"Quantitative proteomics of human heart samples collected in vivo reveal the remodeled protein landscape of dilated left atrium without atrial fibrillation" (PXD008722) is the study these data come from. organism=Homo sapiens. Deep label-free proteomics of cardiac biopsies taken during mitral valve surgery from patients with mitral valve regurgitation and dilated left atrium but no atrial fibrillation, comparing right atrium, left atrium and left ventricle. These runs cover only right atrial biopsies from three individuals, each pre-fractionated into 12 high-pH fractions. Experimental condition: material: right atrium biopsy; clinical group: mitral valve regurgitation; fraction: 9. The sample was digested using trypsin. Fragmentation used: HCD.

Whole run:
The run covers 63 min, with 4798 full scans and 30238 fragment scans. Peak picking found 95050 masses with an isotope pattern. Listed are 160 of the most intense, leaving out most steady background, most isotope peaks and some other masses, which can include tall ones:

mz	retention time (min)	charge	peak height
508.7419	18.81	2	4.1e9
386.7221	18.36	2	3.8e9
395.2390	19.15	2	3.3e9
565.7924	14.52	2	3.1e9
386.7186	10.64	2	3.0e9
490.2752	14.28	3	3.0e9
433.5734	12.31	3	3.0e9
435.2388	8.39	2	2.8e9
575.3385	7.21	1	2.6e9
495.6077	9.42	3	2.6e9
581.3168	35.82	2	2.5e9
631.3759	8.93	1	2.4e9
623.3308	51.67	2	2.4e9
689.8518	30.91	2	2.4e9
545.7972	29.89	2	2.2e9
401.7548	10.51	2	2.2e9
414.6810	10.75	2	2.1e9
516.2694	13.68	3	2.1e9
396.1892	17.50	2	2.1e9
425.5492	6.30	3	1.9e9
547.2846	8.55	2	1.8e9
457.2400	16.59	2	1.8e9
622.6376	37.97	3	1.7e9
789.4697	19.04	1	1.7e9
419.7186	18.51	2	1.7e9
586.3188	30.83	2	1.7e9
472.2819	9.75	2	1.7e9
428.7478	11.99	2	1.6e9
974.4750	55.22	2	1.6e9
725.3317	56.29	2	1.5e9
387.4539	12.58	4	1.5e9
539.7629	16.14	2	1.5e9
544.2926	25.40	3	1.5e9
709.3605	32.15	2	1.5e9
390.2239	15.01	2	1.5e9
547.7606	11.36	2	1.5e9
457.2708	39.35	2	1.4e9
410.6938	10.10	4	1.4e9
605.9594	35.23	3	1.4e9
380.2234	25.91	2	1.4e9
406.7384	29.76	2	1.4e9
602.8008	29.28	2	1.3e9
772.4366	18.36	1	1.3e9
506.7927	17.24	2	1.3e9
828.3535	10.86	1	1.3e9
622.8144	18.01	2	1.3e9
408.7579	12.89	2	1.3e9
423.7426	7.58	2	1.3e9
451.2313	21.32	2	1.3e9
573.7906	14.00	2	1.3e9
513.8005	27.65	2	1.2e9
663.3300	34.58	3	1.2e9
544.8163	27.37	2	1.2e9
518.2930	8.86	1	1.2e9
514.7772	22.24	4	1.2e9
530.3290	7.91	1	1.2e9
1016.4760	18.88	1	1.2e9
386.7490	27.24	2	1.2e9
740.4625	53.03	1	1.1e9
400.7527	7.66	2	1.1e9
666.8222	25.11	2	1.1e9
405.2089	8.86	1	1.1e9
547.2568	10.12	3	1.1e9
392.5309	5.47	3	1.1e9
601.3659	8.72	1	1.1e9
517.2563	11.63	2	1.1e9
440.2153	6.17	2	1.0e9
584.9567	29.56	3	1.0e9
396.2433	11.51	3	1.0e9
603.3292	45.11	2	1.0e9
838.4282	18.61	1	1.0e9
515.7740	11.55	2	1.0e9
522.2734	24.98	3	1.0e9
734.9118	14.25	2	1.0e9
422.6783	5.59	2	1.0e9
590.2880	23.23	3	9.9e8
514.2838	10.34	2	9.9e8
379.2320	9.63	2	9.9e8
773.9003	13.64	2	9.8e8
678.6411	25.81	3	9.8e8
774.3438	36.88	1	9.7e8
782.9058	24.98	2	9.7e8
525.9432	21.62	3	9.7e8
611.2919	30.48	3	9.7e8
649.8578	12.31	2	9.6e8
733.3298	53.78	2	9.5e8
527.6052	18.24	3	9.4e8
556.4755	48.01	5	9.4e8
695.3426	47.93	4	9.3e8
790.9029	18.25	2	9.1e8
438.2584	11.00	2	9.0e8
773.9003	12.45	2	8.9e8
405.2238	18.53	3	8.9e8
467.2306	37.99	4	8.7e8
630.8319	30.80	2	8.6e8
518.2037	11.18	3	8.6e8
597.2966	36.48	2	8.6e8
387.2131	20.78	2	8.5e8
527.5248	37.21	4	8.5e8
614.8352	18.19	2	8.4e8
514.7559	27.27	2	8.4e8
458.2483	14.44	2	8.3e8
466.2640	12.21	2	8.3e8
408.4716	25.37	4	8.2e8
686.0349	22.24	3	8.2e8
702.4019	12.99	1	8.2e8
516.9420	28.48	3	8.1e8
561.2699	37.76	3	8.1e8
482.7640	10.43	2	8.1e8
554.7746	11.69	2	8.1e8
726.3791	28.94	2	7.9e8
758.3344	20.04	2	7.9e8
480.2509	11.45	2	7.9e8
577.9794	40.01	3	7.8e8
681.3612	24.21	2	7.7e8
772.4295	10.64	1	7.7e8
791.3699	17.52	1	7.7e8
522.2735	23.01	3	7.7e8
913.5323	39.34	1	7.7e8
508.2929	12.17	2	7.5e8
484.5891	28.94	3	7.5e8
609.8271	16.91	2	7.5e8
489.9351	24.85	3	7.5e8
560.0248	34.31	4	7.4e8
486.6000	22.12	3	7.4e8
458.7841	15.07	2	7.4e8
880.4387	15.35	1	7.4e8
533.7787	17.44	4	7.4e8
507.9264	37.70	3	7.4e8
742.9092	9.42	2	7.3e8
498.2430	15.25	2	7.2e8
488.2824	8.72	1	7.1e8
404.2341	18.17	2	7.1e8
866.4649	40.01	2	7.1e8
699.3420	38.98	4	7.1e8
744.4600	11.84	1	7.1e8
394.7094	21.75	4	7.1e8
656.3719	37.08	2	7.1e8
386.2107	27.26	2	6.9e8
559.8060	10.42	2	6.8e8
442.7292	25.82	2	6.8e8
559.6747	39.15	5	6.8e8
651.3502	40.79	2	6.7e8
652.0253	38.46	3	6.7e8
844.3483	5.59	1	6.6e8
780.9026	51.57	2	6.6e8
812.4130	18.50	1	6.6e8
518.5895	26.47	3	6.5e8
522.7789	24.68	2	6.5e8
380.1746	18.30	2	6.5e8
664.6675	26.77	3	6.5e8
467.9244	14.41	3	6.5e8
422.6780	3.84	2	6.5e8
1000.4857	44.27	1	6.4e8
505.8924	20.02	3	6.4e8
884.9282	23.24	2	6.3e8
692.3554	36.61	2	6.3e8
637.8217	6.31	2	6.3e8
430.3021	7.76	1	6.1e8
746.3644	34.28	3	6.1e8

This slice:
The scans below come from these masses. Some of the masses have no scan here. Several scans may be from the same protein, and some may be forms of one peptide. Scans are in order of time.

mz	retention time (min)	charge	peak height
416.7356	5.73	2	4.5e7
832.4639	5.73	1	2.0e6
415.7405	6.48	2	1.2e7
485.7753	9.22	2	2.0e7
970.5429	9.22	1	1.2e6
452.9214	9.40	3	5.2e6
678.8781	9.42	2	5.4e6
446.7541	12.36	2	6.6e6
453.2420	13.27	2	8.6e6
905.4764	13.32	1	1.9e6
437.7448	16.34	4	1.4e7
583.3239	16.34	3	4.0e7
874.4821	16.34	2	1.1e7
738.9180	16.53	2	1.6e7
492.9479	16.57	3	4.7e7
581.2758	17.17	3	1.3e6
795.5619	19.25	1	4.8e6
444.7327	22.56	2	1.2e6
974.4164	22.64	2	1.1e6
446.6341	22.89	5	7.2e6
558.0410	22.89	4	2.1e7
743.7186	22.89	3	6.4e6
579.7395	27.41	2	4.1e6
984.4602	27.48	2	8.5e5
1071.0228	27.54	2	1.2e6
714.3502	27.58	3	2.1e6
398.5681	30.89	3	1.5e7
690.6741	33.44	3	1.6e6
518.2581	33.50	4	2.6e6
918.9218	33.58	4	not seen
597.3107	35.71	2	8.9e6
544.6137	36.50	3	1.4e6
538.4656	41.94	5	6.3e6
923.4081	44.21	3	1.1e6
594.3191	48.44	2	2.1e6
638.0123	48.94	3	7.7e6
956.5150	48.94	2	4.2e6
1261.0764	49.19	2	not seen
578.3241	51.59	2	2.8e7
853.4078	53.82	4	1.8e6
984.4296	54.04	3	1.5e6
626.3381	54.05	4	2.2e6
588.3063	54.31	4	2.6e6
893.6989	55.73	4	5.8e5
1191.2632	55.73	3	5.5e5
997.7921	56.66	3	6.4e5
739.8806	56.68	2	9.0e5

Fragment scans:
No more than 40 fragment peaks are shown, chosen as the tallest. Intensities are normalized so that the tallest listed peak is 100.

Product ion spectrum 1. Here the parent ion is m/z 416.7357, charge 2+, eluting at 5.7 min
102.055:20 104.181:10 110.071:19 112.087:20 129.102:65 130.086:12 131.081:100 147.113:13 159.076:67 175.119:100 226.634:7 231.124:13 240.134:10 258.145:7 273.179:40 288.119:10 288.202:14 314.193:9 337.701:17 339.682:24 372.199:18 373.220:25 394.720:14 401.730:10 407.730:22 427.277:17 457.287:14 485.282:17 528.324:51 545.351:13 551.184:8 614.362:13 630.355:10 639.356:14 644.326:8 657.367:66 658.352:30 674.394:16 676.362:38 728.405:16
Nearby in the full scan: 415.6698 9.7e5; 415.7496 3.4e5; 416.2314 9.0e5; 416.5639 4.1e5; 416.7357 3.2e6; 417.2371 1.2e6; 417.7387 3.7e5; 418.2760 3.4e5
Peptide candidates:
* SAETLRR (0.95)
Ions assigned: 131.08 = a2 | 175.12 = y1 | 159.08 = b2 | 657.37 = y5-NH3 | 528.32 = y4-NH3 | 273.18 = y4++ | 658.35 = b6 | 373.22 = y6++ | 407.73 = p-H2O++ | 112.09 = R-NH3 immonium | 102.06 = E immonium | 427.28 = y3-NH3 | 337.70 = y5++ | 674.39 = y5 | 728.41 = y6-NH3 | 545.35 = y4 | 288.12 = b3 | 630.36 = a6 | 314.19 = y2-NH3

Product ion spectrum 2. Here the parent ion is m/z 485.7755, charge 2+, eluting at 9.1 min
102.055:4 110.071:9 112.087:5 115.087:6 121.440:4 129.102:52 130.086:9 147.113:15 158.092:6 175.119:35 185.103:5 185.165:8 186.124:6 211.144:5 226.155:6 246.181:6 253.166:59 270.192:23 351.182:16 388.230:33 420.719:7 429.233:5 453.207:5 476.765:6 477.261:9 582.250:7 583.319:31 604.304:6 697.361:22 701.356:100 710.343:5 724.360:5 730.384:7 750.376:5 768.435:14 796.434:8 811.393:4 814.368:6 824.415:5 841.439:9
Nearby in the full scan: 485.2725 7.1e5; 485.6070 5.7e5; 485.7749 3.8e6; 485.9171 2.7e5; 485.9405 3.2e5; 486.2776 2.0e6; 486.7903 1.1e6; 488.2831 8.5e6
Peptide candidates:
* LRPTDNVR (0.99)
Ions assigned: 701.36 = y6 | 253.17 = b2-NH3 | 175.12 = y1 | 388.23 = y3 | 583.32 = b5 | 270.19 = b2 | 697.36 = b6 | 351.18 = y6++ | 768.44 = a7 | 477.26 = p-NH3++ | 796.43 = b7 | 420.72 = y7-NH3++ | 604.30 = y5 | 476.77 = p-H2O++ | 158.09 = y1-NH3 | 112.09 = R-NH3 immonium | 429.23 = y7++

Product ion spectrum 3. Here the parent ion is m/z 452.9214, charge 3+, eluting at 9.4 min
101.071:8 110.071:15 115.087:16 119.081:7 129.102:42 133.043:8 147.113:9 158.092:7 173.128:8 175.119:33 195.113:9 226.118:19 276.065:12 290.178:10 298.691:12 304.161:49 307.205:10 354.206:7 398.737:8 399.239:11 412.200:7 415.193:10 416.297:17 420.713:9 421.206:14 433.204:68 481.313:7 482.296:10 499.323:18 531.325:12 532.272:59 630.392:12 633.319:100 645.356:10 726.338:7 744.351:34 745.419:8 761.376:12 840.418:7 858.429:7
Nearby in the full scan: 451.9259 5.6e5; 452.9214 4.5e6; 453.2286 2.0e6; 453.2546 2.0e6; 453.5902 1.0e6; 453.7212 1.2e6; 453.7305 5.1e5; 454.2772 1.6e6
Peptide candidates:
* KKLEPQTVEER (0.99)
Ions assigned: 633.32 = y5 | 433.20 = y3 | 532.27 = y4 | 304.16 = y2 | 129.10 = b2++ | 744.35 = y6-NH3 | 175.12 = y1 | 226.12 = int PQ | 499.32 = b4 | 421.21 = y7-NH3++ | 761.38 = y6 | 298.69 = b5++ | 482.30 = b4-NH3 | 415.19 = y3-H2O | 290.18 = b5-NH3++ | 420.71 = y7-H2O++ | 101.07 = Q immonium | 481.31 = b4-H2O | 354.21 = b6-NH3++ | 158.09 = y1-NH3 | 840.42 = y7-H2O | 858.43 = y7

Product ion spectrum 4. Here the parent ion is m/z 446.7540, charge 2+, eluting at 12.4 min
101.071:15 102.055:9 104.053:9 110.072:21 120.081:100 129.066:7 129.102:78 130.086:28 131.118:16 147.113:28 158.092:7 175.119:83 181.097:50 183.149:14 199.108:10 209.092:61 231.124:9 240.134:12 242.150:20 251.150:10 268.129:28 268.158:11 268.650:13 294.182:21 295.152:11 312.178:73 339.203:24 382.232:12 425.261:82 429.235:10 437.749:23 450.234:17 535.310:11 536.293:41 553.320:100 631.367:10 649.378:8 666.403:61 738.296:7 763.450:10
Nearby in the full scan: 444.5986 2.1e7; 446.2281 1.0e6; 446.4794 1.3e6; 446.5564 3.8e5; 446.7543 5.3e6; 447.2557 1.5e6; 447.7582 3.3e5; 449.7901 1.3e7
Peptide candidates:
* EPIQLHR (0.99)
Ions assigned: 553.32 = y4 | 175.12 = y1 | 425.26 = y3 | 312.18 = y2 | 666.40 = y5 | 209.09 = b2-H2O | 536.29 = y4-NH3 | 339.20 = int PIQ | 437.75 = p-H2O++ | 110.07 = H immonium | 242.15 = int IQ | 450.23 = b4-H2O | 101.07 = Q immonium | 268.65 = y4-NH3++ | 382.23 = y6++ | 535.31 = y4-H2O | 295.15 = y2-NH3 | 199.11 = a2 | 251.15 = int LH | 763.45 = y6 | 102.06 = a1 | 649.38 = y5-NH3 | 158.09 = y1-NH3

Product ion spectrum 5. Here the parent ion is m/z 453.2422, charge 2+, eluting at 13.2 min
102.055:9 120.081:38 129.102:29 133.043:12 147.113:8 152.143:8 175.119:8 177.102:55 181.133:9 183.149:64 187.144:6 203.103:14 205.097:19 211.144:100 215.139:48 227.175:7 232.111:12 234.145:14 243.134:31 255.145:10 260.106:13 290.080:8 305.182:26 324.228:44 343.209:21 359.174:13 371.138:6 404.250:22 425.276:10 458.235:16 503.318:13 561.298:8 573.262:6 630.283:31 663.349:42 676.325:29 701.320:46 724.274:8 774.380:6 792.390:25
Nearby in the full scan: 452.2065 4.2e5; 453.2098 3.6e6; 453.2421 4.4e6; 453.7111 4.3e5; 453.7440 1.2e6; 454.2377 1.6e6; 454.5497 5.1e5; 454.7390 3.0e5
Peptide candidates:
* LEC[Carbamidomethyl]VVASK (0.99)
Ions assigned: 215.14 = a2 | 663.35 = y6 | 243.13 = b2 | 129.10 = y1-H2O | 305.18 = y3 | 792.39 = y7 | 404.25 = y4 | 234.15 = y2 | 503.32 = y5 | 359.17 = int C[Carbamidomethyl]VV | 133.04 = C(cam) immonium | 102.06 = E immonium | 147.11 = y1 | 774.38 = y7-H2O

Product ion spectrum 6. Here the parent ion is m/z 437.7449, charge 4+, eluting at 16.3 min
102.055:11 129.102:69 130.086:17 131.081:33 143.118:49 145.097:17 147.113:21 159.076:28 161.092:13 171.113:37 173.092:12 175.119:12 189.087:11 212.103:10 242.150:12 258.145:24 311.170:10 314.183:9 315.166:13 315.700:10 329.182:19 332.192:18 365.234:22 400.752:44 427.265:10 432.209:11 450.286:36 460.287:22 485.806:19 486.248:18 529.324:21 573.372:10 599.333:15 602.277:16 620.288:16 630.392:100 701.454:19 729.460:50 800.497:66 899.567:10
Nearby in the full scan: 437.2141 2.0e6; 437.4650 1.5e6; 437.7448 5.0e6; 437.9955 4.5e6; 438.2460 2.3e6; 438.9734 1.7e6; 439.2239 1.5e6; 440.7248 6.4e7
Peptide candidates:
* TSKDTSASAVAVGLKQGK (0.99)
Ions assigned: 630.39 = y6 | 129.10 = y1-H2O | 800.50 = y8 | 729.46 = y7 | 143.12 = int AV-CO | 400.75 = y8++ | 171.11 = int AV | 450.29 = y9++ | 131.08 = int SA-CO | 159.08 = int SA | 258.15 = int SAV | 365.23 = y7++ | 460.29 = y4 | 147.11 = y1 | 529.32 = y11++ | 485.81 = y10++ | 329.18 = int ASAV | 332.19 = y3 | 130.09 = y1-NH3 | 620.29 = b6 | 602.28 = b6-H2O | 161.09 = a2 | 315.17 = y3-NH3 | 242.15 = int AVA | 432.21 = b4 | 189.09 = b2 | 899.57 = y9 | 427.27 = int GLKQ | 315.70 = y6++ | 573.37 = y5 | 314.18 = y3-H2O

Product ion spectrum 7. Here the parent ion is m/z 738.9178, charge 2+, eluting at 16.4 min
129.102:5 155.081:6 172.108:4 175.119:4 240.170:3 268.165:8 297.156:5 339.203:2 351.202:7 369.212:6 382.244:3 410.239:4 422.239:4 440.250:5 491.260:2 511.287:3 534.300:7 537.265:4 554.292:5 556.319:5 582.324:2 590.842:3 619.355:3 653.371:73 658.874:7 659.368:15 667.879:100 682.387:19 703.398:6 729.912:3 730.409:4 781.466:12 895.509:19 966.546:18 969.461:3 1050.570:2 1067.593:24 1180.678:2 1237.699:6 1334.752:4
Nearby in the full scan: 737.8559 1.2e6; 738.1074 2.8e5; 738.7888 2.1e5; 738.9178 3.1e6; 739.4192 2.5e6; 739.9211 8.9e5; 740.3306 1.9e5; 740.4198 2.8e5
Peptide candidates:
* AAPGLTANKPPAAAAR (0.99)
Ions assigned: 667.88 = y14++ | 653.37 = y7 | 1067.59 = y11 | 895.51 = y9 | 966.55 = y10 | 659.37 = y14-NH3++ | 781.47 = y8 | 268.17 = int PGL | 534.30 = y11++ | 658.87 = y14-H2O++ | 703.40 = y15++ | 155.08 = int PG | 1237.70 = y13 | 369.21 = int PGLT | 440.25 = int PGLTA | 297.16 = b4 | 554.29 = int PGLTAN | 556.32 = y6 | 175.12 = y1 | 730.41 = p-NH3++ | 410.24 = b5 | 1334.75 = y14 | 729.91 = p-H2O++ | 590.84 = y12++ | 382.24 = a5 | 619.36 = y13++ | 511.29 = b6 | 1180.68 = y12 | 339.20 = int APGL | 582.32 = b7 | 1050.57 = y11-NH3

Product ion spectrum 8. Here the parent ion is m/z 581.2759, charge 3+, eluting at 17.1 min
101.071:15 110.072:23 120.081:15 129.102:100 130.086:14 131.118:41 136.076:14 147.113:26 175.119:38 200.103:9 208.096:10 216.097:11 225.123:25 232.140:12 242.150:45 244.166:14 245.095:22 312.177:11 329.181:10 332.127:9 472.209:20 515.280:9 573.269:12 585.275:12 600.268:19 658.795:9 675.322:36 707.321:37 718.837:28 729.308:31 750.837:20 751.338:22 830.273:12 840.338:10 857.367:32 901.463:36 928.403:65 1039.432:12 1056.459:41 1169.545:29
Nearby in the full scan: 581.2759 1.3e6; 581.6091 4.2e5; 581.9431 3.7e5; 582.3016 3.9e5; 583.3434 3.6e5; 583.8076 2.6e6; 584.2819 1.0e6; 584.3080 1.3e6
Peptide candidates:
* IQSPM[Oxidation]LQAQEQC[Carbamidomethyl]HR (0.99)
Ions assigned: 928.40 = y7 | 242.15 = b2 | 1056.46 = y8 | 175.12 = y1 | 707.32 = y11++ | 675.32 = y11-CH4SO++ | 857.37 = y6 | 729.31 = y5 | 1169.55 = y9 | 718.84 = y12-CH4SO++ | 225.12 = b2-NH3 | 110.07 = H immonium | 245.10 = int PM[Oxidation] | 751.34 = y12++ isotope | 750.84 = y12++ | 472.21 = y3 | 600.27 = y4 | 101.07 = Q immonium | 573.27 = b5 | 1039.43 = y8-NH3 | 585.28 = y9++ | 216.10 = int QS | 312.18 = y2 | 329.18 = b3 | 840.34 = y6-NH3 | 332.13 = int SPM[Oxidation] | 200.10 = int QA | 658.80 = y10++

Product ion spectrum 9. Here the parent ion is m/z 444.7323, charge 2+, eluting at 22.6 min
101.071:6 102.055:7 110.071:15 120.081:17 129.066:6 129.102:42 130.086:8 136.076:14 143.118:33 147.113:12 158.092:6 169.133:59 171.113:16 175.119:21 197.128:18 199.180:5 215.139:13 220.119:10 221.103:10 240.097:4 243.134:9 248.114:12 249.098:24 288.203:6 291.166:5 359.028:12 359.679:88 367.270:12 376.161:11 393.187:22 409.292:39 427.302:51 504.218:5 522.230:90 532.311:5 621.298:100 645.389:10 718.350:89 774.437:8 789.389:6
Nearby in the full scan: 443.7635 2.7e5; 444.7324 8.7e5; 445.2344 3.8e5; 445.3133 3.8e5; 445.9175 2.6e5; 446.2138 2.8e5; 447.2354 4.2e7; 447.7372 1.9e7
Peptide candidates:
* VAPVEW[Dioxidation]R (0.90)
Ions assigned: 621.30 = y4 | 522.23 = y3 | 718.35 = y5 | 359.68 = y5++ | 169.13 = int PV-CO | 143.12 = a2 | 393.19 = y2 | 175.12 = y1 | 197.13 = int PV | 171.11 = b2 | 376.16 = y2-NH3 | 102.06 = E immonium | 789.39 = y6 | 158.09 = y1-NH3 | 504.22 = y3-H2O

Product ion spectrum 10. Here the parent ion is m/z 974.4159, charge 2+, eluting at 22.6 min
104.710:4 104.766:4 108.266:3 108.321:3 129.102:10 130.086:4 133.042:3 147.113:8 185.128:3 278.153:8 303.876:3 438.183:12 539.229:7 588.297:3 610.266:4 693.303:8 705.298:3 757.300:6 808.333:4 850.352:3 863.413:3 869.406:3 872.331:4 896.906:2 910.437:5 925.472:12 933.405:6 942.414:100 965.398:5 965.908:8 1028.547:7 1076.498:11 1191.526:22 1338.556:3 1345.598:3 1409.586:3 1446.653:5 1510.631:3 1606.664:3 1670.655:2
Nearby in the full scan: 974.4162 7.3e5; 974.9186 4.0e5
Peptide candidates:
* LAEQAERYDDM[Oxidation]ATC[Carbamidomethyl]MK (0.99)
Ions assigned: 942.41 = p-CH4SO++ | 1191.53 = b10 | 438.18 = y3 | 1076.50 = b9 | 129.10 = y1-H2O | 693.30 = y6-CH4SO | 147.11 = y1 | 278.15 = y2 | 965.91 = p-NH3++ | 539.23 = y4 | 757.30 = y6 | 965.40 = p-H2O++ | 872.33 = y7 | 808.33 = y7-CH4SO | 610.27 = y5 | 130.09 = y1-NH3 | 1345.60 = b12-CH4SO | 1409.59 = b12 | 133.04 = C(cam) immonium | 1606.66 = b14-CH4SO | 1510.63 = b13 | 1338.56 = b11 | 185.13 = b2 | 705.30 = b12++ | 1670.66 = b14

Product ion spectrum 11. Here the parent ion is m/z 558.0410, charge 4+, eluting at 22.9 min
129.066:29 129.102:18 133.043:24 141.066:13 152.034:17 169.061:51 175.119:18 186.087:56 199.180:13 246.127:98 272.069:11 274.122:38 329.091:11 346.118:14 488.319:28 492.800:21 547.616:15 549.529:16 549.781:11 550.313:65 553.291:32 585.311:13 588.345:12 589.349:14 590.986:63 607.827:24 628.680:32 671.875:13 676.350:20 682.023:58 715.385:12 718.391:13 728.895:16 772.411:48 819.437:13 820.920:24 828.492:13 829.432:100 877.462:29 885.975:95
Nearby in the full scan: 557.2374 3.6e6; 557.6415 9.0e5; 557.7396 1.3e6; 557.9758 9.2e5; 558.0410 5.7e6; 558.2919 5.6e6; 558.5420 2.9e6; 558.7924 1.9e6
Peptide candidates:
* GQC[Carbamidomethyl]IINSNKDDRPKDLSLR (0.99)
Ions assigned: 829.43 = y14++ | 246.13 = int C[Carbamidomethyl]I-CO | 885.98 = y15++ | 550.31 = y9++ | 590.99 = y15+++ | 682.02 = y17+++ | 186.09 = b2 | 169.06 = b2-NH3 | 772.41 = y13++ | 274.12 = int C[Carbamidomethyl]I | 628.68 = y16+++ | 553.29 = y14+++ | 877.46 = y15-NH3++ | 488.32 = y4 | 133.04 = C(cam) immonium | 820.92 = y14-NH3++ | 607.83 = y10++ | 492.80 = y8++ | 175.12 = y1 | 728.90 = y12++ | 346.12 = b3 | 828.49 = y7 | 671.88 = y11++ | 329.09 = b3-NH3

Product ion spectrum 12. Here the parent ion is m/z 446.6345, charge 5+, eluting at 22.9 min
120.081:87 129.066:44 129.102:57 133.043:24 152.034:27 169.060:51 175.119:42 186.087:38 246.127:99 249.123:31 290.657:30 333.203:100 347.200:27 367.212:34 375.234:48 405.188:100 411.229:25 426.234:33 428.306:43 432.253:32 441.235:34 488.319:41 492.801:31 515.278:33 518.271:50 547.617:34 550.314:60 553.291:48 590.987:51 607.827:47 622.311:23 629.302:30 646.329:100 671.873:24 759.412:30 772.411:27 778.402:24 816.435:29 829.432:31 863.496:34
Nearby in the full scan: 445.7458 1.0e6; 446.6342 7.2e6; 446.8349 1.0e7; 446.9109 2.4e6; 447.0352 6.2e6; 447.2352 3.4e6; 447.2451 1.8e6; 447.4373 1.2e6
The same neutral mass as scan 11, in a different charge state and at about the same time. The peaks in common include scan 11's y8++, y9++, y10++, y11++, y13++, y14++, y14+++ and y15+++.
Peptide candidates:
* GQC[Carbamidomethyl]IINSNKDDRPKDLSLR (0.99)
Ions assigned: 550.31 = y9++ | 590.99 = y15+++ | 169.06 = b2-NH3 | 553.29 = y14+++ | 375.23 = y3 | 607.83 = y10++ | 175.12 = y1 | 488.32 = y4 | 186.09 = b2 | 367.21 = y9+++ | 515.28 = y13+++ | 829.43 = y14++ | 492.80 = y8++ | 772.41 = y13++ | 133.04 = C(cam) immonium | 671.87 = y11++

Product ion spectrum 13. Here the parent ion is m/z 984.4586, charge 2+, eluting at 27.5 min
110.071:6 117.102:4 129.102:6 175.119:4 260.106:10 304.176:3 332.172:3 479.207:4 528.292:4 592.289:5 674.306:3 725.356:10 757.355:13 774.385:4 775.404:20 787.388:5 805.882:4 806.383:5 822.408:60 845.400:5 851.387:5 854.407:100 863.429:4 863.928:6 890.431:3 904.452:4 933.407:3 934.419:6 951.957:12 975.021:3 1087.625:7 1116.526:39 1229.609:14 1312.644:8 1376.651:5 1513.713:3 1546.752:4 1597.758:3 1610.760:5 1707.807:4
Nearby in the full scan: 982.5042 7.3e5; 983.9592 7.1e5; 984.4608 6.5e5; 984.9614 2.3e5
Peptide candidates:
* VC[Carbamidomethyl]PPHM[Oxidation]LPEDGANLSSAR isolated at M+1 (0.99)
Ions assigned: 854.41 = y16++ | 822.41 = y16-CH4SO++ | 1116.53 = y11 | 775.40 = y8 | 1229.61 = y12 | 757.36 = y14++ | 951.96 = p-CH4SO++ | 725.36 = y14-CH4SO++ | 260.11 = b2 | 1312.64 = y13-CH4SO | 110.07 = H immonium | 934.42 = y17++ | 1610.76 = y15 | 1376.65 = y13 | 592.29 = int PPHM[Oxidation]L | 845.40 = y16-H2O++ | 806.38 = y15++ isotope | 787.39 = b7-CH4SO | 851.39 = b7 | 805.88 = y15++ | 479.21 = int PPHM[Oxidation] | 175.12 = y1 | 1707.81 = y16 | 1546.75 = y15-CH4SO | 890.43 = y9 | 332.17 = int PPH | 1513.71 = y14 | 674.31 = b6-CH4SO

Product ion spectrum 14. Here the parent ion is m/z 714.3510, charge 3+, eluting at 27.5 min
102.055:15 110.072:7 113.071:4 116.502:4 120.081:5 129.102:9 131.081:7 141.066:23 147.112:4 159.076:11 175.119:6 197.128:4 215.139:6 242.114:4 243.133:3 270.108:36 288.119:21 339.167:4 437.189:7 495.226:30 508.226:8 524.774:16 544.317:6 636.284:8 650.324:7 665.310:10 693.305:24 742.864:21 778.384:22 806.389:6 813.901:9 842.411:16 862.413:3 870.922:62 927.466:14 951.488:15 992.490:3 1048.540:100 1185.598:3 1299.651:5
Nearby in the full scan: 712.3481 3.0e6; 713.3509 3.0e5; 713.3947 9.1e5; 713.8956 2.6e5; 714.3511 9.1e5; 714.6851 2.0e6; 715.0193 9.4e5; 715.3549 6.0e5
Peptide candidates:
* GTELGGAAGQGGHPPGYTSLASR (0.99)
Ions assigned: 1048.54 = y10 | 870.92 = y19++ | 270.11 = b3-H2O | 141.07 = b2-H2O | 778.38 = y16++ | 288.12 = b3 | 742.86 = y15++ | 524.77 = y10++ | 951.49 = y9 | 102.06 = E immonium | 927.47 = y20++ | 159.08 = b2 | 813.90 = y17++ | 110.07 = H immonium | 131.08 = a2 | 650.32 = y13++ | 175.12 = y1 | 215.14 = int EL-CO | 1299.65 = y13 | 243.13 = int EL | 1185.60 = y11 | 862.41 = y19-NH3++

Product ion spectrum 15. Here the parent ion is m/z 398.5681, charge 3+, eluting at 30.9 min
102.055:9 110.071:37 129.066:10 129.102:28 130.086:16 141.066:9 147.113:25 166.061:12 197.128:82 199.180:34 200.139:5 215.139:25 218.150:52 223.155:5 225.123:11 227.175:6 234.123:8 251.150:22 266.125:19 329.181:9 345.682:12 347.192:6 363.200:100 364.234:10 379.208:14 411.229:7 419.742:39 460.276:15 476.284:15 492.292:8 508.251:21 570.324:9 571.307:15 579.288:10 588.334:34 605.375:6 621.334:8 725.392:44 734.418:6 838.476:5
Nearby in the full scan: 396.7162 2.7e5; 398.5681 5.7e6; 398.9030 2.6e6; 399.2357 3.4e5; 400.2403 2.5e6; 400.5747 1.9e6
Peptide candidates:
* ELLIHQLEAK (0.99)
Ions assigned: 363.20 = y6++ | 218.15 = y2 | 725.39 = y6 | 419.74 = y7++ | 110.07 = H immonium | 199.18 = int LL-CO | 588.33 = y5 | 129.10 = y1-H2O | 147.11 = y1 | 215.14 = a2 | 251.15 = int IH | 508.25 = int HQLE | 266.13 = int HQ | 130.09 = y1-NH3 | 460.28 = y4 | 571.31 = y5-NH3 | 476.28 = y8++ | 379.21 = int IHQ | 225.12 = b2-H2O | 364.23 = int LIH | 570.32 = y5-H2O | 329.18 = y3-H2O | 102.06 = a1 | 492.29 = int LIHQ | 411.23 = y7-NH3++ | 227.18 = int LL | 734.42 = b6 | 347.19 = y3 | 838.48 = y7 | 200.14 = y2-H2O | 223.16 = int IH-CO

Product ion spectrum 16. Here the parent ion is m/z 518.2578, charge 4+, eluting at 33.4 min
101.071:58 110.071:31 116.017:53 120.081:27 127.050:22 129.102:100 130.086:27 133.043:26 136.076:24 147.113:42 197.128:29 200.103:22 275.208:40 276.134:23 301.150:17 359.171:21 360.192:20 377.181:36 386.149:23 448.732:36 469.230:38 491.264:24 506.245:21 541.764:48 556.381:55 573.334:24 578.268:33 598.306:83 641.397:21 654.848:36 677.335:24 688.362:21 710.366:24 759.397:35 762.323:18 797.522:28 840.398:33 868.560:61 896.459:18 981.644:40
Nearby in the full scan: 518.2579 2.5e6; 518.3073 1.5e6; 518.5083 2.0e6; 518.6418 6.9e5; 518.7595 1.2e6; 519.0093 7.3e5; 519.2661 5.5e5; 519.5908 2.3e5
Peptide candidates:
* QFTPC[Carbamidomethyl]QLLADHAN[Deamidated]SPNKK (0.85)
* QFTPC[Carbamidomethyl]QLLADHANSPN[Deamidated]KK (0.10)
Positional isomers that this scan does not fully resolve.
Ions assigned for the first candidate: 129.10 = y1-H2O | 598.31 = y11++ | 101.07 = a1 | 541.76 = y10++ | 147.11 = y1 | 275.21 = y2 | 448.73 = y8++ | 377.18 = b3 | 654.85 = y12++ | 759.40 = y7 | 110.07 = H immonium | 120.08 = F immonium | 130.09 = y1-NH3 | 133.04 = C(cam) immonium | 573.33 = y5 | 710.37 = y13-NH3++ | 276.13 = b2 | 386.15 = int PC[Carbamidomethyl]Q | 688.36 = y6 | 359.17 = b3-H2O | 506.25 = y9++ | 762.32 = b6 | 896.46 = y8

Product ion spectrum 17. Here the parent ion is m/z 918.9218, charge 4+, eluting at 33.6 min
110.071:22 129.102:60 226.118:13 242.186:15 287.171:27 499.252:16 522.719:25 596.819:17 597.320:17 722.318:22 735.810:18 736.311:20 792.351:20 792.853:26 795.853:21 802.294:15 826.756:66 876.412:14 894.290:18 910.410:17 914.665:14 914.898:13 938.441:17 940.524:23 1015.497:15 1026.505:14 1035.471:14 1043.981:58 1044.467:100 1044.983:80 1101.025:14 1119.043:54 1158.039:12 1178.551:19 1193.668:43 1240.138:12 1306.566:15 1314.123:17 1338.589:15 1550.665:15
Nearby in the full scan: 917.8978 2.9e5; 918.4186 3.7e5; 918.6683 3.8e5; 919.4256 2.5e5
Peptide candidates:
* NKGC[Carbamidomethyl]GQHFDPNTNLPDSC[Carbamidomethyl]C[Carbamidomethyl]HHPGVPIFHDALK isolated at M+3 (0.60)
* another sequence or form (0.40)
Ions assigned: 129.10 = y1-H2O | 1043.98 = y18++ | 1193.67 = y11 | 792.85 = b14++ isotope | 522.72 = b9++ | 940.52 = y8 | 110.07 = H immonium | 792.35 = b14++ | 736.31 = b13++ isotope | 735.81 = b13++ | 242.19 = y2-H2O | 1035.47 = y18-NH3++ | 226.12 = b2-NH3

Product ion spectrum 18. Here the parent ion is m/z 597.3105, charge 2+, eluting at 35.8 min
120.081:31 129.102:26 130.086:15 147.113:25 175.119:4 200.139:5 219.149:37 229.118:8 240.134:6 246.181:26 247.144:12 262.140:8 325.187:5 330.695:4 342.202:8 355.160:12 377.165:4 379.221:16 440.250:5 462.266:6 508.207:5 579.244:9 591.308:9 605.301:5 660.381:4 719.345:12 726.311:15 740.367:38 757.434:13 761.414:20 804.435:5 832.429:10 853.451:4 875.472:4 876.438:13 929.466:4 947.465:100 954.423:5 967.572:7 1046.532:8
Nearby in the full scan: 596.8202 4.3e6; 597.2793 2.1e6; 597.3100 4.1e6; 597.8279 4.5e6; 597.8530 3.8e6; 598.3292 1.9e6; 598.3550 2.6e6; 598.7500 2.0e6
Peptide candidates:
* FVAN[Deamidated]GIESSIR (0.99)
Ions assigned: 947.47 = y9 | 219.15 = a2 | 120.08 = F immonium | 761.41 = y7 | 876.44 = y8 | 247.14 = b2 | 591.31 = y5 | 462.27 = y4 | 929.47 = y9-H2O | 175.12 = y1

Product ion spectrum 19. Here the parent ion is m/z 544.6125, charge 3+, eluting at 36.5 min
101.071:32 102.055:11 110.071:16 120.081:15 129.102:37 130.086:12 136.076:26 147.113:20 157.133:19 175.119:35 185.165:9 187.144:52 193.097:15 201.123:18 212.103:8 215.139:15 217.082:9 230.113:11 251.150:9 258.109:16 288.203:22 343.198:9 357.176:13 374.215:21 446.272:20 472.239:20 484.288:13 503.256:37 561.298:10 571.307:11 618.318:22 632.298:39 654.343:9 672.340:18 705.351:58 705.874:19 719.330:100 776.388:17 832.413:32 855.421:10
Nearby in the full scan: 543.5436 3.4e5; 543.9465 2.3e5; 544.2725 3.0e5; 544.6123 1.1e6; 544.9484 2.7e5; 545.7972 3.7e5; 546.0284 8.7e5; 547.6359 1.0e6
Peptide candidates:
* TLQEVTQLSQ[Deamidated]EAQR (0.99)
Ions assigned: 719.33 = y6 | 187.14 = a2 | 632.30 = y5 | 503.26 = y4 | 175.12 = y1 | 101.07 = Q immonium | 832.41 = y7 | 374.22 = y3 | 472.24 = b4 | 201.12 = int VT | 258.11 = int QE | 215.14 = b2 | 357.18 = int QEV | 571.31 = b5 | 230.11 = int TQ | 102.06 = E immonium | 217.08 = int SQ[Deamidated] | 343.20 = b3 | 654.34 = b6-H2O | 212.10 = int TQ-H2O

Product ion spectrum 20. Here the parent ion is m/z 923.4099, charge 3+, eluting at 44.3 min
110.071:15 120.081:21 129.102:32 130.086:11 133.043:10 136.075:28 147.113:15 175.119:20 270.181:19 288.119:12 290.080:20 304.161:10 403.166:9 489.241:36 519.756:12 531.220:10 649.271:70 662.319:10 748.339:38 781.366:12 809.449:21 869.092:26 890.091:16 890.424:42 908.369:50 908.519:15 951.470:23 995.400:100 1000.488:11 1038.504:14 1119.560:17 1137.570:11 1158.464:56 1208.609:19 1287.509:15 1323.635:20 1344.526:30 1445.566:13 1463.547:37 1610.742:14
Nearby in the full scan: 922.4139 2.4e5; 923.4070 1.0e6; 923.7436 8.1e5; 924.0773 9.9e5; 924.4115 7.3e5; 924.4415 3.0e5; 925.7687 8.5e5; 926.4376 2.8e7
Peptide candidates:
* C[Carbamidomethyl]ELQIHGLSVADTGEYSC[Carbamidomethyl]VC[Carbamidomethyl]GQER (0.99)
Ions assigned: 995.40 = y8 | 649.27 = y5 | 1158.46 = y9 | 908.37 = y7 | 748.34 = y6 | 489.24 = y4 | 1344.53 = y11 | 136.08 = Y immonium | 951.47 = b8 | 1323.64 = b12 | 175.12 = y1 | 290.08 = b2 | 1208.61 = b11 | 1119.56 = b10-H2O | 1287.51 = y10 | 110.07 = H immonium | 1038.50 = b9 | 1610.74 = b15 | 1445.57 = y12 | 519.76 = b9++ | 288.12 = int ADT | 781.37 = b6 | 1137.57 = b10 | 662.32 = b12++ | 133.04 = a1 | 531.22 = b4 | 304.16 = y2 | 403.17 = b3

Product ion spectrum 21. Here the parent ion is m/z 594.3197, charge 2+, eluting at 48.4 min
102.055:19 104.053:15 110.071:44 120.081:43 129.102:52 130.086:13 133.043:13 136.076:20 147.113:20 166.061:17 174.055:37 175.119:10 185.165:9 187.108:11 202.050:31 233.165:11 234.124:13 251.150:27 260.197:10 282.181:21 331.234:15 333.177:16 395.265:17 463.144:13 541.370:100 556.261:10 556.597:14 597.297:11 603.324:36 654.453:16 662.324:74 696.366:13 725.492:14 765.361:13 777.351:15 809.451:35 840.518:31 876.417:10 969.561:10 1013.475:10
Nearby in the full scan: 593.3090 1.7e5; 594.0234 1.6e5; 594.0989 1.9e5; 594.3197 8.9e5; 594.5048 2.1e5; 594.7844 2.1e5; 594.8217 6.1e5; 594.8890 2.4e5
Peptide candidates:
* W[Dioxidation]EDAIPLALK (0.90)
Ions assigned: 541.37 = y5 | 129.10 = y1-H2O | 840.52 = y8 | 282.18 = int AIP | 147.11 = y1 | 102.06 = E immonium | 395.27 = int AIPL | 654.45 = y6 | 331.23 = y3 | 725.49 = y7 | 130.09 = y1-NH3 | 463.14 = b3 | 260.20 = y2 | 969.56 = y9

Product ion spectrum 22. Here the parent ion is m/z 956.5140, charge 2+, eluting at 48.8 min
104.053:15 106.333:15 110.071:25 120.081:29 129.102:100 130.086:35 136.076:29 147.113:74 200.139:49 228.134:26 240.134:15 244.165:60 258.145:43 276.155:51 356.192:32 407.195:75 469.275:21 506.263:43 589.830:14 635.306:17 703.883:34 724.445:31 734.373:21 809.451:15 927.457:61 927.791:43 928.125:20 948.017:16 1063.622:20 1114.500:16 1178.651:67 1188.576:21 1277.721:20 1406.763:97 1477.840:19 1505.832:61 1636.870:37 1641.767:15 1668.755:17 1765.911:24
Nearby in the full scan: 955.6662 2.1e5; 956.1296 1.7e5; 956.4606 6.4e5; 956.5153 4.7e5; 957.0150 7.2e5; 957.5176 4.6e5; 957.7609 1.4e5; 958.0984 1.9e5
Peptide candidates:
* NIQIVRPLEDVEVMEK (0.99)
Ions assigned: 129.10 = y1-H2O | 1406.76 = b12 | 407.20 = y3 | 147.11 = y1 | 1178.65 = b10 | 1505.83 = b13 | 276.16 = y2 | 200.14 = a2 | 506.26 = y4 | 258.15 = y2-H2O | 1636.87 = b14 | 130.09 = y1-NH3 | 703.88 = b12++ | 356.19 = b3 | 724.45 = b6 | 228.13 = b2 | 1765.91 = b15 | 734.37 = y6 | 469.28 = b4 | 1188.58 = y10 | 1063.62 = b9 | 1277.72 = b11 | 1477.84 = a13 | 635.31 = y5 | 104.05 = M immonium | 589.83 = b10++

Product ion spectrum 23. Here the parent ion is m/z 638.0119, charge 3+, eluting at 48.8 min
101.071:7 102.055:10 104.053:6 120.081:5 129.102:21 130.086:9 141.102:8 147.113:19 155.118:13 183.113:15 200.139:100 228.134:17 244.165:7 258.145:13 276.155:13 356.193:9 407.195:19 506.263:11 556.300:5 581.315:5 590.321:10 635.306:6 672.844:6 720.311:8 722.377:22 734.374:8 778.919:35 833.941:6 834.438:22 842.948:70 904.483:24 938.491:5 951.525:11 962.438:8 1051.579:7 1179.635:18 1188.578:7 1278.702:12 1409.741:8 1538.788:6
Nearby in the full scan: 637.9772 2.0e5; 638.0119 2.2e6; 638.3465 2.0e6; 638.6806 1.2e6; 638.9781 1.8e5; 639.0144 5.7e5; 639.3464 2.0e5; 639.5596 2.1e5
Same neutral mass as scan 22, in a different charge state and at about the same time. Recurring here: scan 22's b3, y1, y2, y3, y4, y5, y6 and y10.
Peptide candidates:
* NIQIVRPLEDVEVMEK (0.99)
Ions assigned: 200.14 = a2 | 842.95 = y14++ | 778.92 = y13++ | 722.38 = y12++ | 834.44 = y14-NH3++ | 129.10 = y1-H2O | 147.11 = y1 | 407.20 = y3 | 228.13 = b2 | 276.16 = y2 | 258.15 = y2-H2O | 506.26 = y4 | 102.06 = E immonium | 130.09 = y1-NH3 | 356.19 = b3 | 734.37 = y6 | 101.07 = Q immonium | 1188.58 = y10 | 833.94 = y14-H2O++ | 672.84 = y11++ | 104.05 = M immonium | 635.31 = y5 | 581.32 = b10-NH3++

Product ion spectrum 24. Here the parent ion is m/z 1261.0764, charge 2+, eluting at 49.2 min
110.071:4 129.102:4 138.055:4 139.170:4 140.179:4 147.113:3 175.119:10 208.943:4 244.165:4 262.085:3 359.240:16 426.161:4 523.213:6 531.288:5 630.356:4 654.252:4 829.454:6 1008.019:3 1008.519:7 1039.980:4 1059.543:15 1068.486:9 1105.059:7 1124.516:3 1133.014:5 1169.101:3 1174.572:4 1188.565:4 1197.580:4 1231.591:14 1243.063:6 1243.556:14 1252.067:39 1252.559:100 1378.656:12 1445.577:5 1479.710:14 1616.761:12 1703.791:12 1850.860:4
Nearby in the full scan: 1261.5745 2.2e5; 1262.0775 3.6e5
Peptide candidates:
* QQEGPMFSHTFGDTEAQVGDALR (0.99)
Ions assigned: 1252.56 = p-NH3++ | 1252.07 = p-H2O++ | 359.24 = y3 | 1059.54 = y10 | 1479.71 = y14 | 1231.59 = y12 | 1378.66 = y13 | 1703.79 = y16 | 1616.76 = y15 | 175.12 = y1 | 1068.49 = y20++ | 829.45 = y8 | 523.21 = b5-NH3 | 531.29 = y5 | 1133.01 = y21++ | 1445.58 = b13-NH3 | 1850.86 = y17 | 654.25 = b6-NH3 | 1174.57 = y11 | 630.36 = y6 | 110.07 = H immonium | 1039.98 = y19++ | 426.16 = b4-NH3

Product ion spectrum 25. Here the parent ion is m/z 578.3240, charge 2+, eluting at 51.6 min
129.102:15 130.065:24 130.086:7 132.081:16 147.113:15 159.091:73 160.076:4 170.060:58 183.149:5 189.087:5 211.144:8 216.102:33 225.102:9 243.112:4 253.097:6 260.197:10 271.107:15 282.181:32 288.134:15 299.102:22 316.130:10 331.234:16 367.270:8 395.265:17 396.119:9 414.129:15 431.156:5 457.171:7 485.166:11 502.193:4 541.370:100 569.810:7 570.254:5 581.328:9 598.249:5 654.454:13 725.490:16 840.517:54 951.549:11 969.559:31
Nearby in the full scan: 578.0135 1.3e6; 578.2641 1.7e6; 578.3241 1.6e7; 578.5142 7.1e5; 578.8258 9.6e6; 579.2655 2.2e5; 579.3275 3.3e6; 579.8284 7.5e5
Relative to scan 21, this peptide measures about 31.99 Da lighter. Recurring here: scan 21's y1, y2, y3, y5, y6, y7, y8 and y9. Moved by the same mass: that scan's b3 to 431.16.
Peptide candidates:
* WEDAIPLALK (0.99)
Ions assigned: 541.37 = y5 | 159.09 = W immonium | 840.52 = y8 | 282.18 = int AIP | 969.56 = y9 | 395.27 = int AIPL | 331.23 = y3 | 725.49 = y7 | 147.11 = y1 | 288.13 = a2 | 129.10 = y1-H2O | 654.45 = y6 | 951.55 = y9-H2O | 260.20 = y2 | 316.13 = b2 | 211.14 = int IP | 130.09 = y1-NH3 | 569.81 = p-NH3++ | 431.16 = b3 | 183.15 = int IP-CO | 502.19 = b4

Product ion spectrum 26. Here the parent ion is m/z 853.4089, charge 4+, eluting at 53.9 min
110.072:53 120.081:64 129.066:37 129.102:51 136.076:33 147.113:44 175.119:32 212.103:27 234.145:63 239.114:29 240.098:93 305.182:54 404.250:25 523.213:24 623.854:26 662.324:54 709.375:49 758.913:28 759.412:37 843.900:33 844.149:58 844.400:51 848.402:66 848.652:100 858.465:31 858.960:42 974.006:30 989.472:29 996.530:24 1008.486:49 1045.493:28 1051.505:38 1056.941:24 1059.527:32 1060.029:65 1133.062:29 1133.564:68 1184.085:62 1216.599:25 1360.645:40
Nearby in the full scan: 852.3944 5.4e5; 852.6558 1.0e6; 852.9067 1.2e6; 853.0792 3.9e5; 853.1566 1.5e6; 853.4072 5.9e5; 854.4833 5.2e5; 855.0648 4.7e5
Peptide candidates:
* QQEGPMFSHTFGDTEAQVGDALRLEC[Carbamidomethyl]VVASK isolated at M+3 (0.90)
Ions assigned: 848.65 = p-NH3++++ isotope | 240.10 = b2-NH3 | 1133.56 = y21++ isotope | 848.40 = p-NH3++++ | 1060.03 = y20++ isotope | 120.08 = F immonium | 234.15 = y2 | 305.18 = y3 | 110.07 = H immonium | 129.10 = y1-H2O | 709.38 = y13++ | 147.11 = y1 | 858.96 = y16++ isotope | 1360.65 = y25-NH3++ | 759.41 = y14++ isotope | 1059.53 = y20++ | 858.47 = y16++ | 1133.06 = y21++ | 239.11 = b2-H2O | 758.91 = y14++ | 404.25 = y4 | 523.21 = b5-NH3

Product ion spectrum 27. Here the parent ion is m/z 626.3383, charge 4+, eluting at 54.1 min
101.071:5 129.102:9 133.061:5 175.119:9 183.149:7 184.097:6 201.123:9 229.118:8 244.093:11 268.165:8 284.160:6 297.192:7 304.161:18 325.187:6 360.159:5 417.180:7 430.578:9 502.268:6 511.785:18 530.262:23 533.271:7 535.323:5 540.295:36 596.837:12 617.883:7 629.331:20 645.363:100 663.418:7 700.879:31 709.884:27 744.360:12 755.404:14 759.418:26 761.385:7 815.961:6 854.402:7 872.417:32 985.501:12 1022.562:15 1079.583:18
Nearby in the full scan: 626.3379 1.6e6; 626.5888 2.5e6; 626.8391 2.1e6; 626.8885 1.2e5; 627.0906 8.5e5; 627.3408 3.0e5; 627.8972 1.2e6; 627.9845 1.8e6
Peptide candidates:
* K[Succinyl]MGLVDQLVEPLGPGLKPPEER (0.75)
* another sequence or form (0.25)
Ions assigned: 645.36 = y12++ | 540.30 = y10++ | 872.42 = b7 | 700.88 = y13-H2O++ | 709.88 = y13++ | 759.42 = y14++ | 530.26 = b4 | 629.33 = b5 | 1079.58 = y10 | 304.16 = y2 | 511.79 = y9++ | 1022.56 = y9 | 755.40 = y6 | 985.50 = b8 | 596.84 = y11++ | 744.36 = b6 | 244.09 = int DQ | 430.58 = y12+++ | 201.12 = a1 | 175.12 = y1 | 268.17 = int PLG | 229.12 = int VE | 417.18 = b3 | 854.40 = b7-H2O | 502.27 = a4 | 815.96 = y15++ | 325.19 = int LGPG | 101.07 = Q immonium | 535.32 = int PLGPGL | 360.16 = b2

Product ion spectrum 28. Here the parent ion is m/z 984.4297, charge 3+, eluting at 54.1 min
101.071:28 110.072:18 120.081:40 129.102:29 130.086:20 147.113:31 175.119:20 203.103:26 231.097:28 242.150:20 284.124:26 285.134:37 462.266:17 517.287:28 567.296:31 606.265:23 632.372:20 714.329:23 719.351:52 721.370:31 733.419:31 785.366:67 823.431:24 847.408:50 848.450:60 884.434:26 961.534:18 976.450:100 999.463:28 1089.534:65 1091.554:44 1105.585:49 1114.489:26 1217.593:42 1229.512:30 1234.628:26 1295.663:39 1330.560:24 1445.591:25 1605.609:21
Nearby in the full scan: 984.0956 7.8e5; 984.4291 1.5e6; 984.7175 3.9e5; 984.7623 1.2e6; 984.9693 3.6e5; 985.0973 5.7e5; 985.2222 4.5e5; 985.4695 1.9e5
Peptide candidates:
* FHSSFLQELQQC[Carbamidomethyl]DTDDDVAM[Oxidation]C[Carbamidomethyl]FIK isolated at M+1 (0.99)
Ions assigned: 976.45 = b8 | 785.37 = y6 | 1089.53 = b9 | 719.35 = b6 | 847.41 = b7 | 1217.59 = b10 | 120.08 = F immonium | 285.13 = b2 | 721.37 = y6-CH4SO | 567.30 = y4 | 147.11 = y1 | 1229.51 = y10 | 129.10 = y1-H2O | 101.07 = Q immonium | 999.46 = y8 | 1114.49 = y9 | 884.43 = y7 | 1445.59 = y12 | 1330.56 = y11 | 606.27 = b5 | 714.33 = y5 | 1605.61 = y13 | 242.15 = int LQ | 130.09 = y1-NH3 | 110.07 = H immonium

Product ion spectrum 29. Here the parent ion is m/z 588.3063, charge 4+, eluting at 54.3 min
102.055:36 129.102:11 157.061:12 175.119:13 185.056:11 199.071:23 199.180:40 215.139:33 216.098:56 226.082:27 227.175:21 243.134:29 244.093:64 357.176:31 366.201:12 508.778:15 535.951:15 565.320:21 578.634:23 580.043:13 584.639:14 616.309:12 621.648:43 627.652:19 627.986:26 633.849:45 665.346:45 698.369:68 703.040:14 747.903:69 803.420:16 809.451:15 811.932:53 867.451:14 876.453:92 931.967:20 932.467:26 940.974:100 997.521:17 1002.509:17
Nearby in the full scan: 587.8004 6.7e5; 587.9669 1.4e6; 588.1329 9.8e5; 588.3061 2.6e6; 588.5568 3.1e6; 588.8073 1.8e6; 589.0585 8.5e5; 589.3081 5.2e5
Peptide candidates:
* NELLEEQVEHIREEVSQLR (0.99)
Ions assigned: 940.97 = y15++ | 876.45 = y14++ | 747.90 = y12++ | 698.37 = y11++ | 244.09 = b2 | 216.10 = a2 | 811.93 = y13++ | 633.85 = y10++ | 665.35 = y16+++ | 199.18 = int LL-CO | 102.06 = E immonium | 215.14 = int EL-CO | 357.18 = b3 | 243.13 = int EL | 226.08 = b2-H2O | 932.47 = y15-NH3++ | 627.99 = y15+++ isotope | 227.18 = int LL | 565.32 = y9++ | 931.97 = y15-H2O++ | 627.65 = y15+++ | 997.52 = y16++ | 803.42 = y13-NH3++ | 508.78 = y8++ | 584.64 = y14+++ | 703.04 = y17+++ | 867.45 = y14-H2O++ | 175.12 = y1 | 366.20 = y6++

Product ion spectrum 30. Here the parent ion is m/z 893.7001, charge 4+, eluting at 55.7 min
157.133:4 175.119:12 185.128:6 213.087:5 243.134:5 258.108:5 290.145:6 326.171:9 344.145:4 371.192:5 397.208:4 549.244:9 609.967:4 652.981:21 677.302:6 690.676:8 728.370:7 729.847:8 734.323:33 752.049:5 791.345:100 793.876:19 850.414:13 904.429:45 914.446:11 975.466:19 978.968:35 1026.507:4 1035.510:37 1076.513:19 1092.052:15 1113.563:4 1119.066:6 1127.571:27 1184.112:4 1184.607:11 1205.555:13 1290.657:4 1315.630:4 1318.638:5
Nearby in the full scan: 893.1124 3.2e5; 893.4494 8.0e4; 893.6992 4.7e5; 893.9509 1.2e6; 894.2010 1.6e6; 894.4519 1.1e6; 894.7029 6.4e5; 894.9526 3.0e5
Peptide candidates:
* MGATKEEREDTPIQLQELLALETALGGQC[Carbamidomethyl]VDR (0.99)
Ions assigned: 791.35 = y7 | 904.43 = y8 | 1035.51 = b18++ | 978.97 = b17++ | 734.32 = y6 | 1127.57 = b20++ | 652.98 = b17+++ | 975.47 = y9 | 1076.51 = y10 | 793.88 = b14++ | 1092.05 = b19++ | 1205.56 = y11 | 850.41 = b15++ | 175.12 = y1 | 914.45 = b16++ | 1184.61 = b21++ isotope | 549.24 = y4 | 690.68 = b18+++ | 729.85 = b13++ | 728.37 = b19+++ | 290.15 = y2 | 1119.07 = b20-NH3++ | 677.30 = y5 | 185.13 = int LA | 1318.64 = y12 | 752.05 = b20+++ | 371.19 = int LQE | 258.11 = int QE | 243.13 = int EL | 157.13 = int LA-CO | 609.97 = b16+++ | 1184.11 = b21++ | 1026.51 = b18-H2O++

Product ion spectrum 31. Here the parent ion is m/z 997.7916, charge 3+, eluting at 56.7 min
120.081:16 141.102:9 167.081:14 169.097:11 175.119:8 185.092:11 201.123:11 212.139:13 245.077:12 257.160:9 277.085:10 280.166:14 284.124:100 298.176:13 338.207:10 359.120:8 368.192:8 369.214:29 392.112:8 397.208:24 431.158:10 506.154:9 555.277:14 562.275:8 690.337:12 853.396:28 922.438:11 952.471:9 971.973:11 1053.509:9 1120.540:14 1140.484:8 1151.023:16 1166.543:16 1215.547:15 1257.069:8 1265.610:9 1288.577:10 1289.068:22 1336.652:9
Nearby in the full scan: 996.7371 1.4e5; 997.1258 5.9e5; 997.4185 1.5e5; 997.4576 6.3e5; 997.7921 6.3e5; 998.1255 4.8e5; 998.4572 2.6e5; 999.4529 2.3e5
Peptide candidates: no reliable match

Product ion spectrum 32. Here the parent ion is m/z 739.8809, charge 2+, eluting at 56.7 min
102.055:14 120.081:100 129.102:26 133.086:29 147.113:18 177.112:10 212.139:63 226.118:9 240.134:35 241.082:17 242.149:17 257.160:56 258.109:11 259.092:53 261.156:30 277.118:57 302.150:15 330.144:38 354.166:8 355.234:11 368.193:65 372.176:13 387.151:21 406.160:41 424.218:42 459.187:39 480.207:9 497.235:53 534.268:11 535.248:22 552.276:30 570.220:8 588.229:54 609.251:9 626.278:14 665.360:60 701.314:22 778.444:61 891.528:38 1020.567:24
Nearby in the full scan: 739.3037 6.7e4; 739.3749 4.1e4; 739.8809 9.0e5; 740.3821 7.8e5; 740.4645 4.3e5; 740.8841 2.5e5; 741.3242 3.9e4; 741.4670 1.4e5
Peptide candidates:
* [Gln->pyro-Glu]-QAFEEIILQYNK (0.99)
Ions assigned: 120.08 = F immonium | 778.44 = y6 | 665.36 = y5 | 277.12 = int FE | 588.23 = b5 | 259.09 = int EE | 424.22 = y3 | 406.16 = int FEE | 459.19 = b4 | 891.53 = y7 | 330.14 = b3 | 552.28 = y4 | 261.16 = y2 | 129.10 = y1-H2O | 1020.57 = y8 | 701.31 = b6 | 535.25 = y4-NH3 | 147.11 = y1 | 242.15 = int LQ | 241.08 = int EE-H2O | 302.15 = a3 | 102.06 = E immonium | 372.18 = int EEI | 355.23 = int ILQ | 534.27 = y4-H2O | 354.17 = int EEI-H2O | 570.22 = b5-H2O

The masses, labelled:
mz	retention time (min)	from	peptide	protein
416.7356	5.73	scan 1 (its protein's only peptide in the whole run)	SAETLRR	ITGB1BP2 (rests on one peptide)
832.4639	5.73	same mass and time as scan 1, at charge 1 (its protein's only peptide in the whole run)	SAETLRR	ITGB1BP2 (rests on one peptide)
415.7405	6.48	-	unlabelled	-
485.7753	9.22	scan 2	LRPTDNVR	a variant or close relative of OBSCN
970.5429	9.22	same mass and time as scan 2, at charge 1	LRPTDNVR	a variant or close relative of OBSCN
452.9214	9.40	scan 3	KKLEPQTVEER	OBSCN
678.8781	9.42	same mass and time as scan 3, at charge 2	KKLEPQTVEER	OBSCN
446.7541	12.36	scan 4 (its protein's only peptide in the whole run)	EPIQLHR	CA4 (rests on one peptide)
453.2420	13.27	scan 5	LEC[Carbamidomethyl]VVASK	OBSCN
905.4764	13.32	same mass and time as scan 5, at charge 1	LEC[Carbamidomethyl]VVASK	OBSCN
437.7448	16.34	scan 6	TSKDTSASAVAVGLKQGK	HADHA
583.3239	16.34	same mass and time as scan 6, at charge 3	TSKDTSASAVAVGLKQGK	HADHA
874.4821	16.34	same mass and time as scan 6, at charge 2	TSKDTSASAVAVGLKQGK	HADHA
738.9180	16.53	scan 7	AAPGLTANKPPAAAAR	OBSCN
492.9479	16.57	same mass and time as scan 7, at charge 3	AAPGLTANKPPAAAAR	OBSCN
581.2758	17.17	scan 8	IQSPM[Oxidation]LQAQEQC[Carbamidomethyl]HR	OBSCN
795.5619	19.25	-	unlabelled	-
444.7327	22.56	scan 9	VAPVEW[Dioxidation]R	OBSCN
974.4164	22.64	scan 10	LAEQAERYDDM[Oxidation]ATC[Carbamidomethyl]MK	YWHAQ
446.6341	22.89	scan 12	GQC[Carbamidomethyl]IINSNKDDRPKDLSLR	AFM
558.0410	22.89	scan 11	GQC[Carbamidomethyl]IINSNKDDRPKDLSLR	AFM
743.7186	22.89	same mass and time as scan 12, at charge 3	GQC[Carbamidomethyl]IINSNKDDRPKDLSLR	AFM
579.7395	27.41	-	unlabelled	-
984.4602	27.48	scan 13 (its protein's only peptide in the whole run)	VC[Carbamidomethyl]PPHM[Oxidation]LPEDGANLSSAR isolated at M+1	MFF (rests on one peptide)
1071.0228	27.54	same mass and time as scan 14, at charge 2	GTELGGAAGQGGHPPGYTSLASR	EMILIN1
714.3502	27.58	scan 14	GTELGGAAGQGGHPPGYTSLASR	EMILIN1
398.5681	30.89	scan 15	ELLIHQLEAK	OBSCN
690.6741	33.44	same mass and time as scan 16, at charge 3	QFTPC[Carbamidomethyl]QLLADHAN[Deamidated]SPNKK (site uncertain)	HADHA
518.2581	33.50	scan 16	QFTPC[Carbamidomethyl]QLLADHAN[Deamidated]SPNKK (site uncertain)	HADHA
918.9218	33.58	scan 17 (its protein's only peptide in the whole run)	NKGC[Carbamidomethyl]GQHFDPNTNLPDSC[Carbamidomethyl]C[Carbamidomethyl]HHPGVPIFHDALK isolated at M+3 (uncertain)	ITGB1BP2, if the peptide is right (rests on one peptide)
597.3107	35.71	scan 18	FVAN[Deamidated]GIESSIR	OBSCN
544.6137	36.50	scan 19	TLQEVTQLSQ[Deamidated]EAQR	HADHA
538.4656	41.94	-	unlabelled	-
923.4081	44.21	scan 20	C[Carbamidomethyl]ELQIHGLSVADTGEYSC[Carbamidomethyl]VC[Carbamidomethyl]GQER	OBSCN
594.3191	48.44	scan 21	W[Dioxidation]EDAIPLALK	LTA4H
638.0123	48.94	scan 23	NIQIVRPLEDVEVMEK	a variant or close relative of OBSCN
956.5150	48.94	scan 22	NIQIVRPLEDVEVMEK	a variant or close relative of OBSCN
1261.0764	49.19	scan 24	QQEGPMFSHTFGDTEAQVGDALR	OBSCN
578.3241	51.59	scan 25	WEDAIPLALK	LTA4H
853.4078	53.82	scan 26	QQEGPMFSHTFGDTEAQVGDALRLEC[Carbamidomethyl]VVASK isolated at M+3	OBSCN
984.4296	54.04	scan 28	FHSSFLQELQQC[Carbamidomethyl]DTDDDVAM[Oxidation]C[Carbamidomethyl]FIK isolated at M+1	OBSCN
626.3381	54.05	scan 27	K[Succinyl]MGLVDQLVEPLGPGLKPPEER (uncertain)	HADHA, if the peptide is right
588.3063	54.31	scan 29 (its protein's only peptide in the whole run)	NELLEEQVEHIREEVSQLR	TRAK1 (rests on one peptide)
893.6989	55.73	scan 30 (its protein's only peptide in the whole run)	MGATKEEREDTPIQLQELLALETALGGQC[Carbamidomethyl]VDR	TCAP (rests on one peptide)
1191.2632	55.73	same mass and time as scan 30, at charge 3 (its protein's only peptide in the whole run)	MGATKEEREDTPIQLQELLALETALGGQC[Carbamidomethyl]VDR	TCAP (rests on one peptide)
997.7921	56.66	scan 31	unlabelled	-
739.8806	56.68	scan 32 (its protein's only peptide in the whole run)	[Gln->pyro-Glu]-QAFEEIILQYNK	ATG16L1 (rests on one peptide)

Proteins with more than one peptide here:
- Scans 2, 3, 5, 7, 8, 9, 15, 18, 20, 22, 23, 24, 26 and 28: 13 peptides of Obscurin (OBSCN, Q5VST9) or of its close relatives.
- Scans 6, 16 and 19: 3 peptides of Trifunctional enzyme subunit alpha, mitochondrial (HADHA, P40939). These scans cover residues 112-125, 517-534 and 743-760 of its 763 residues. Scan 27 may belong here too.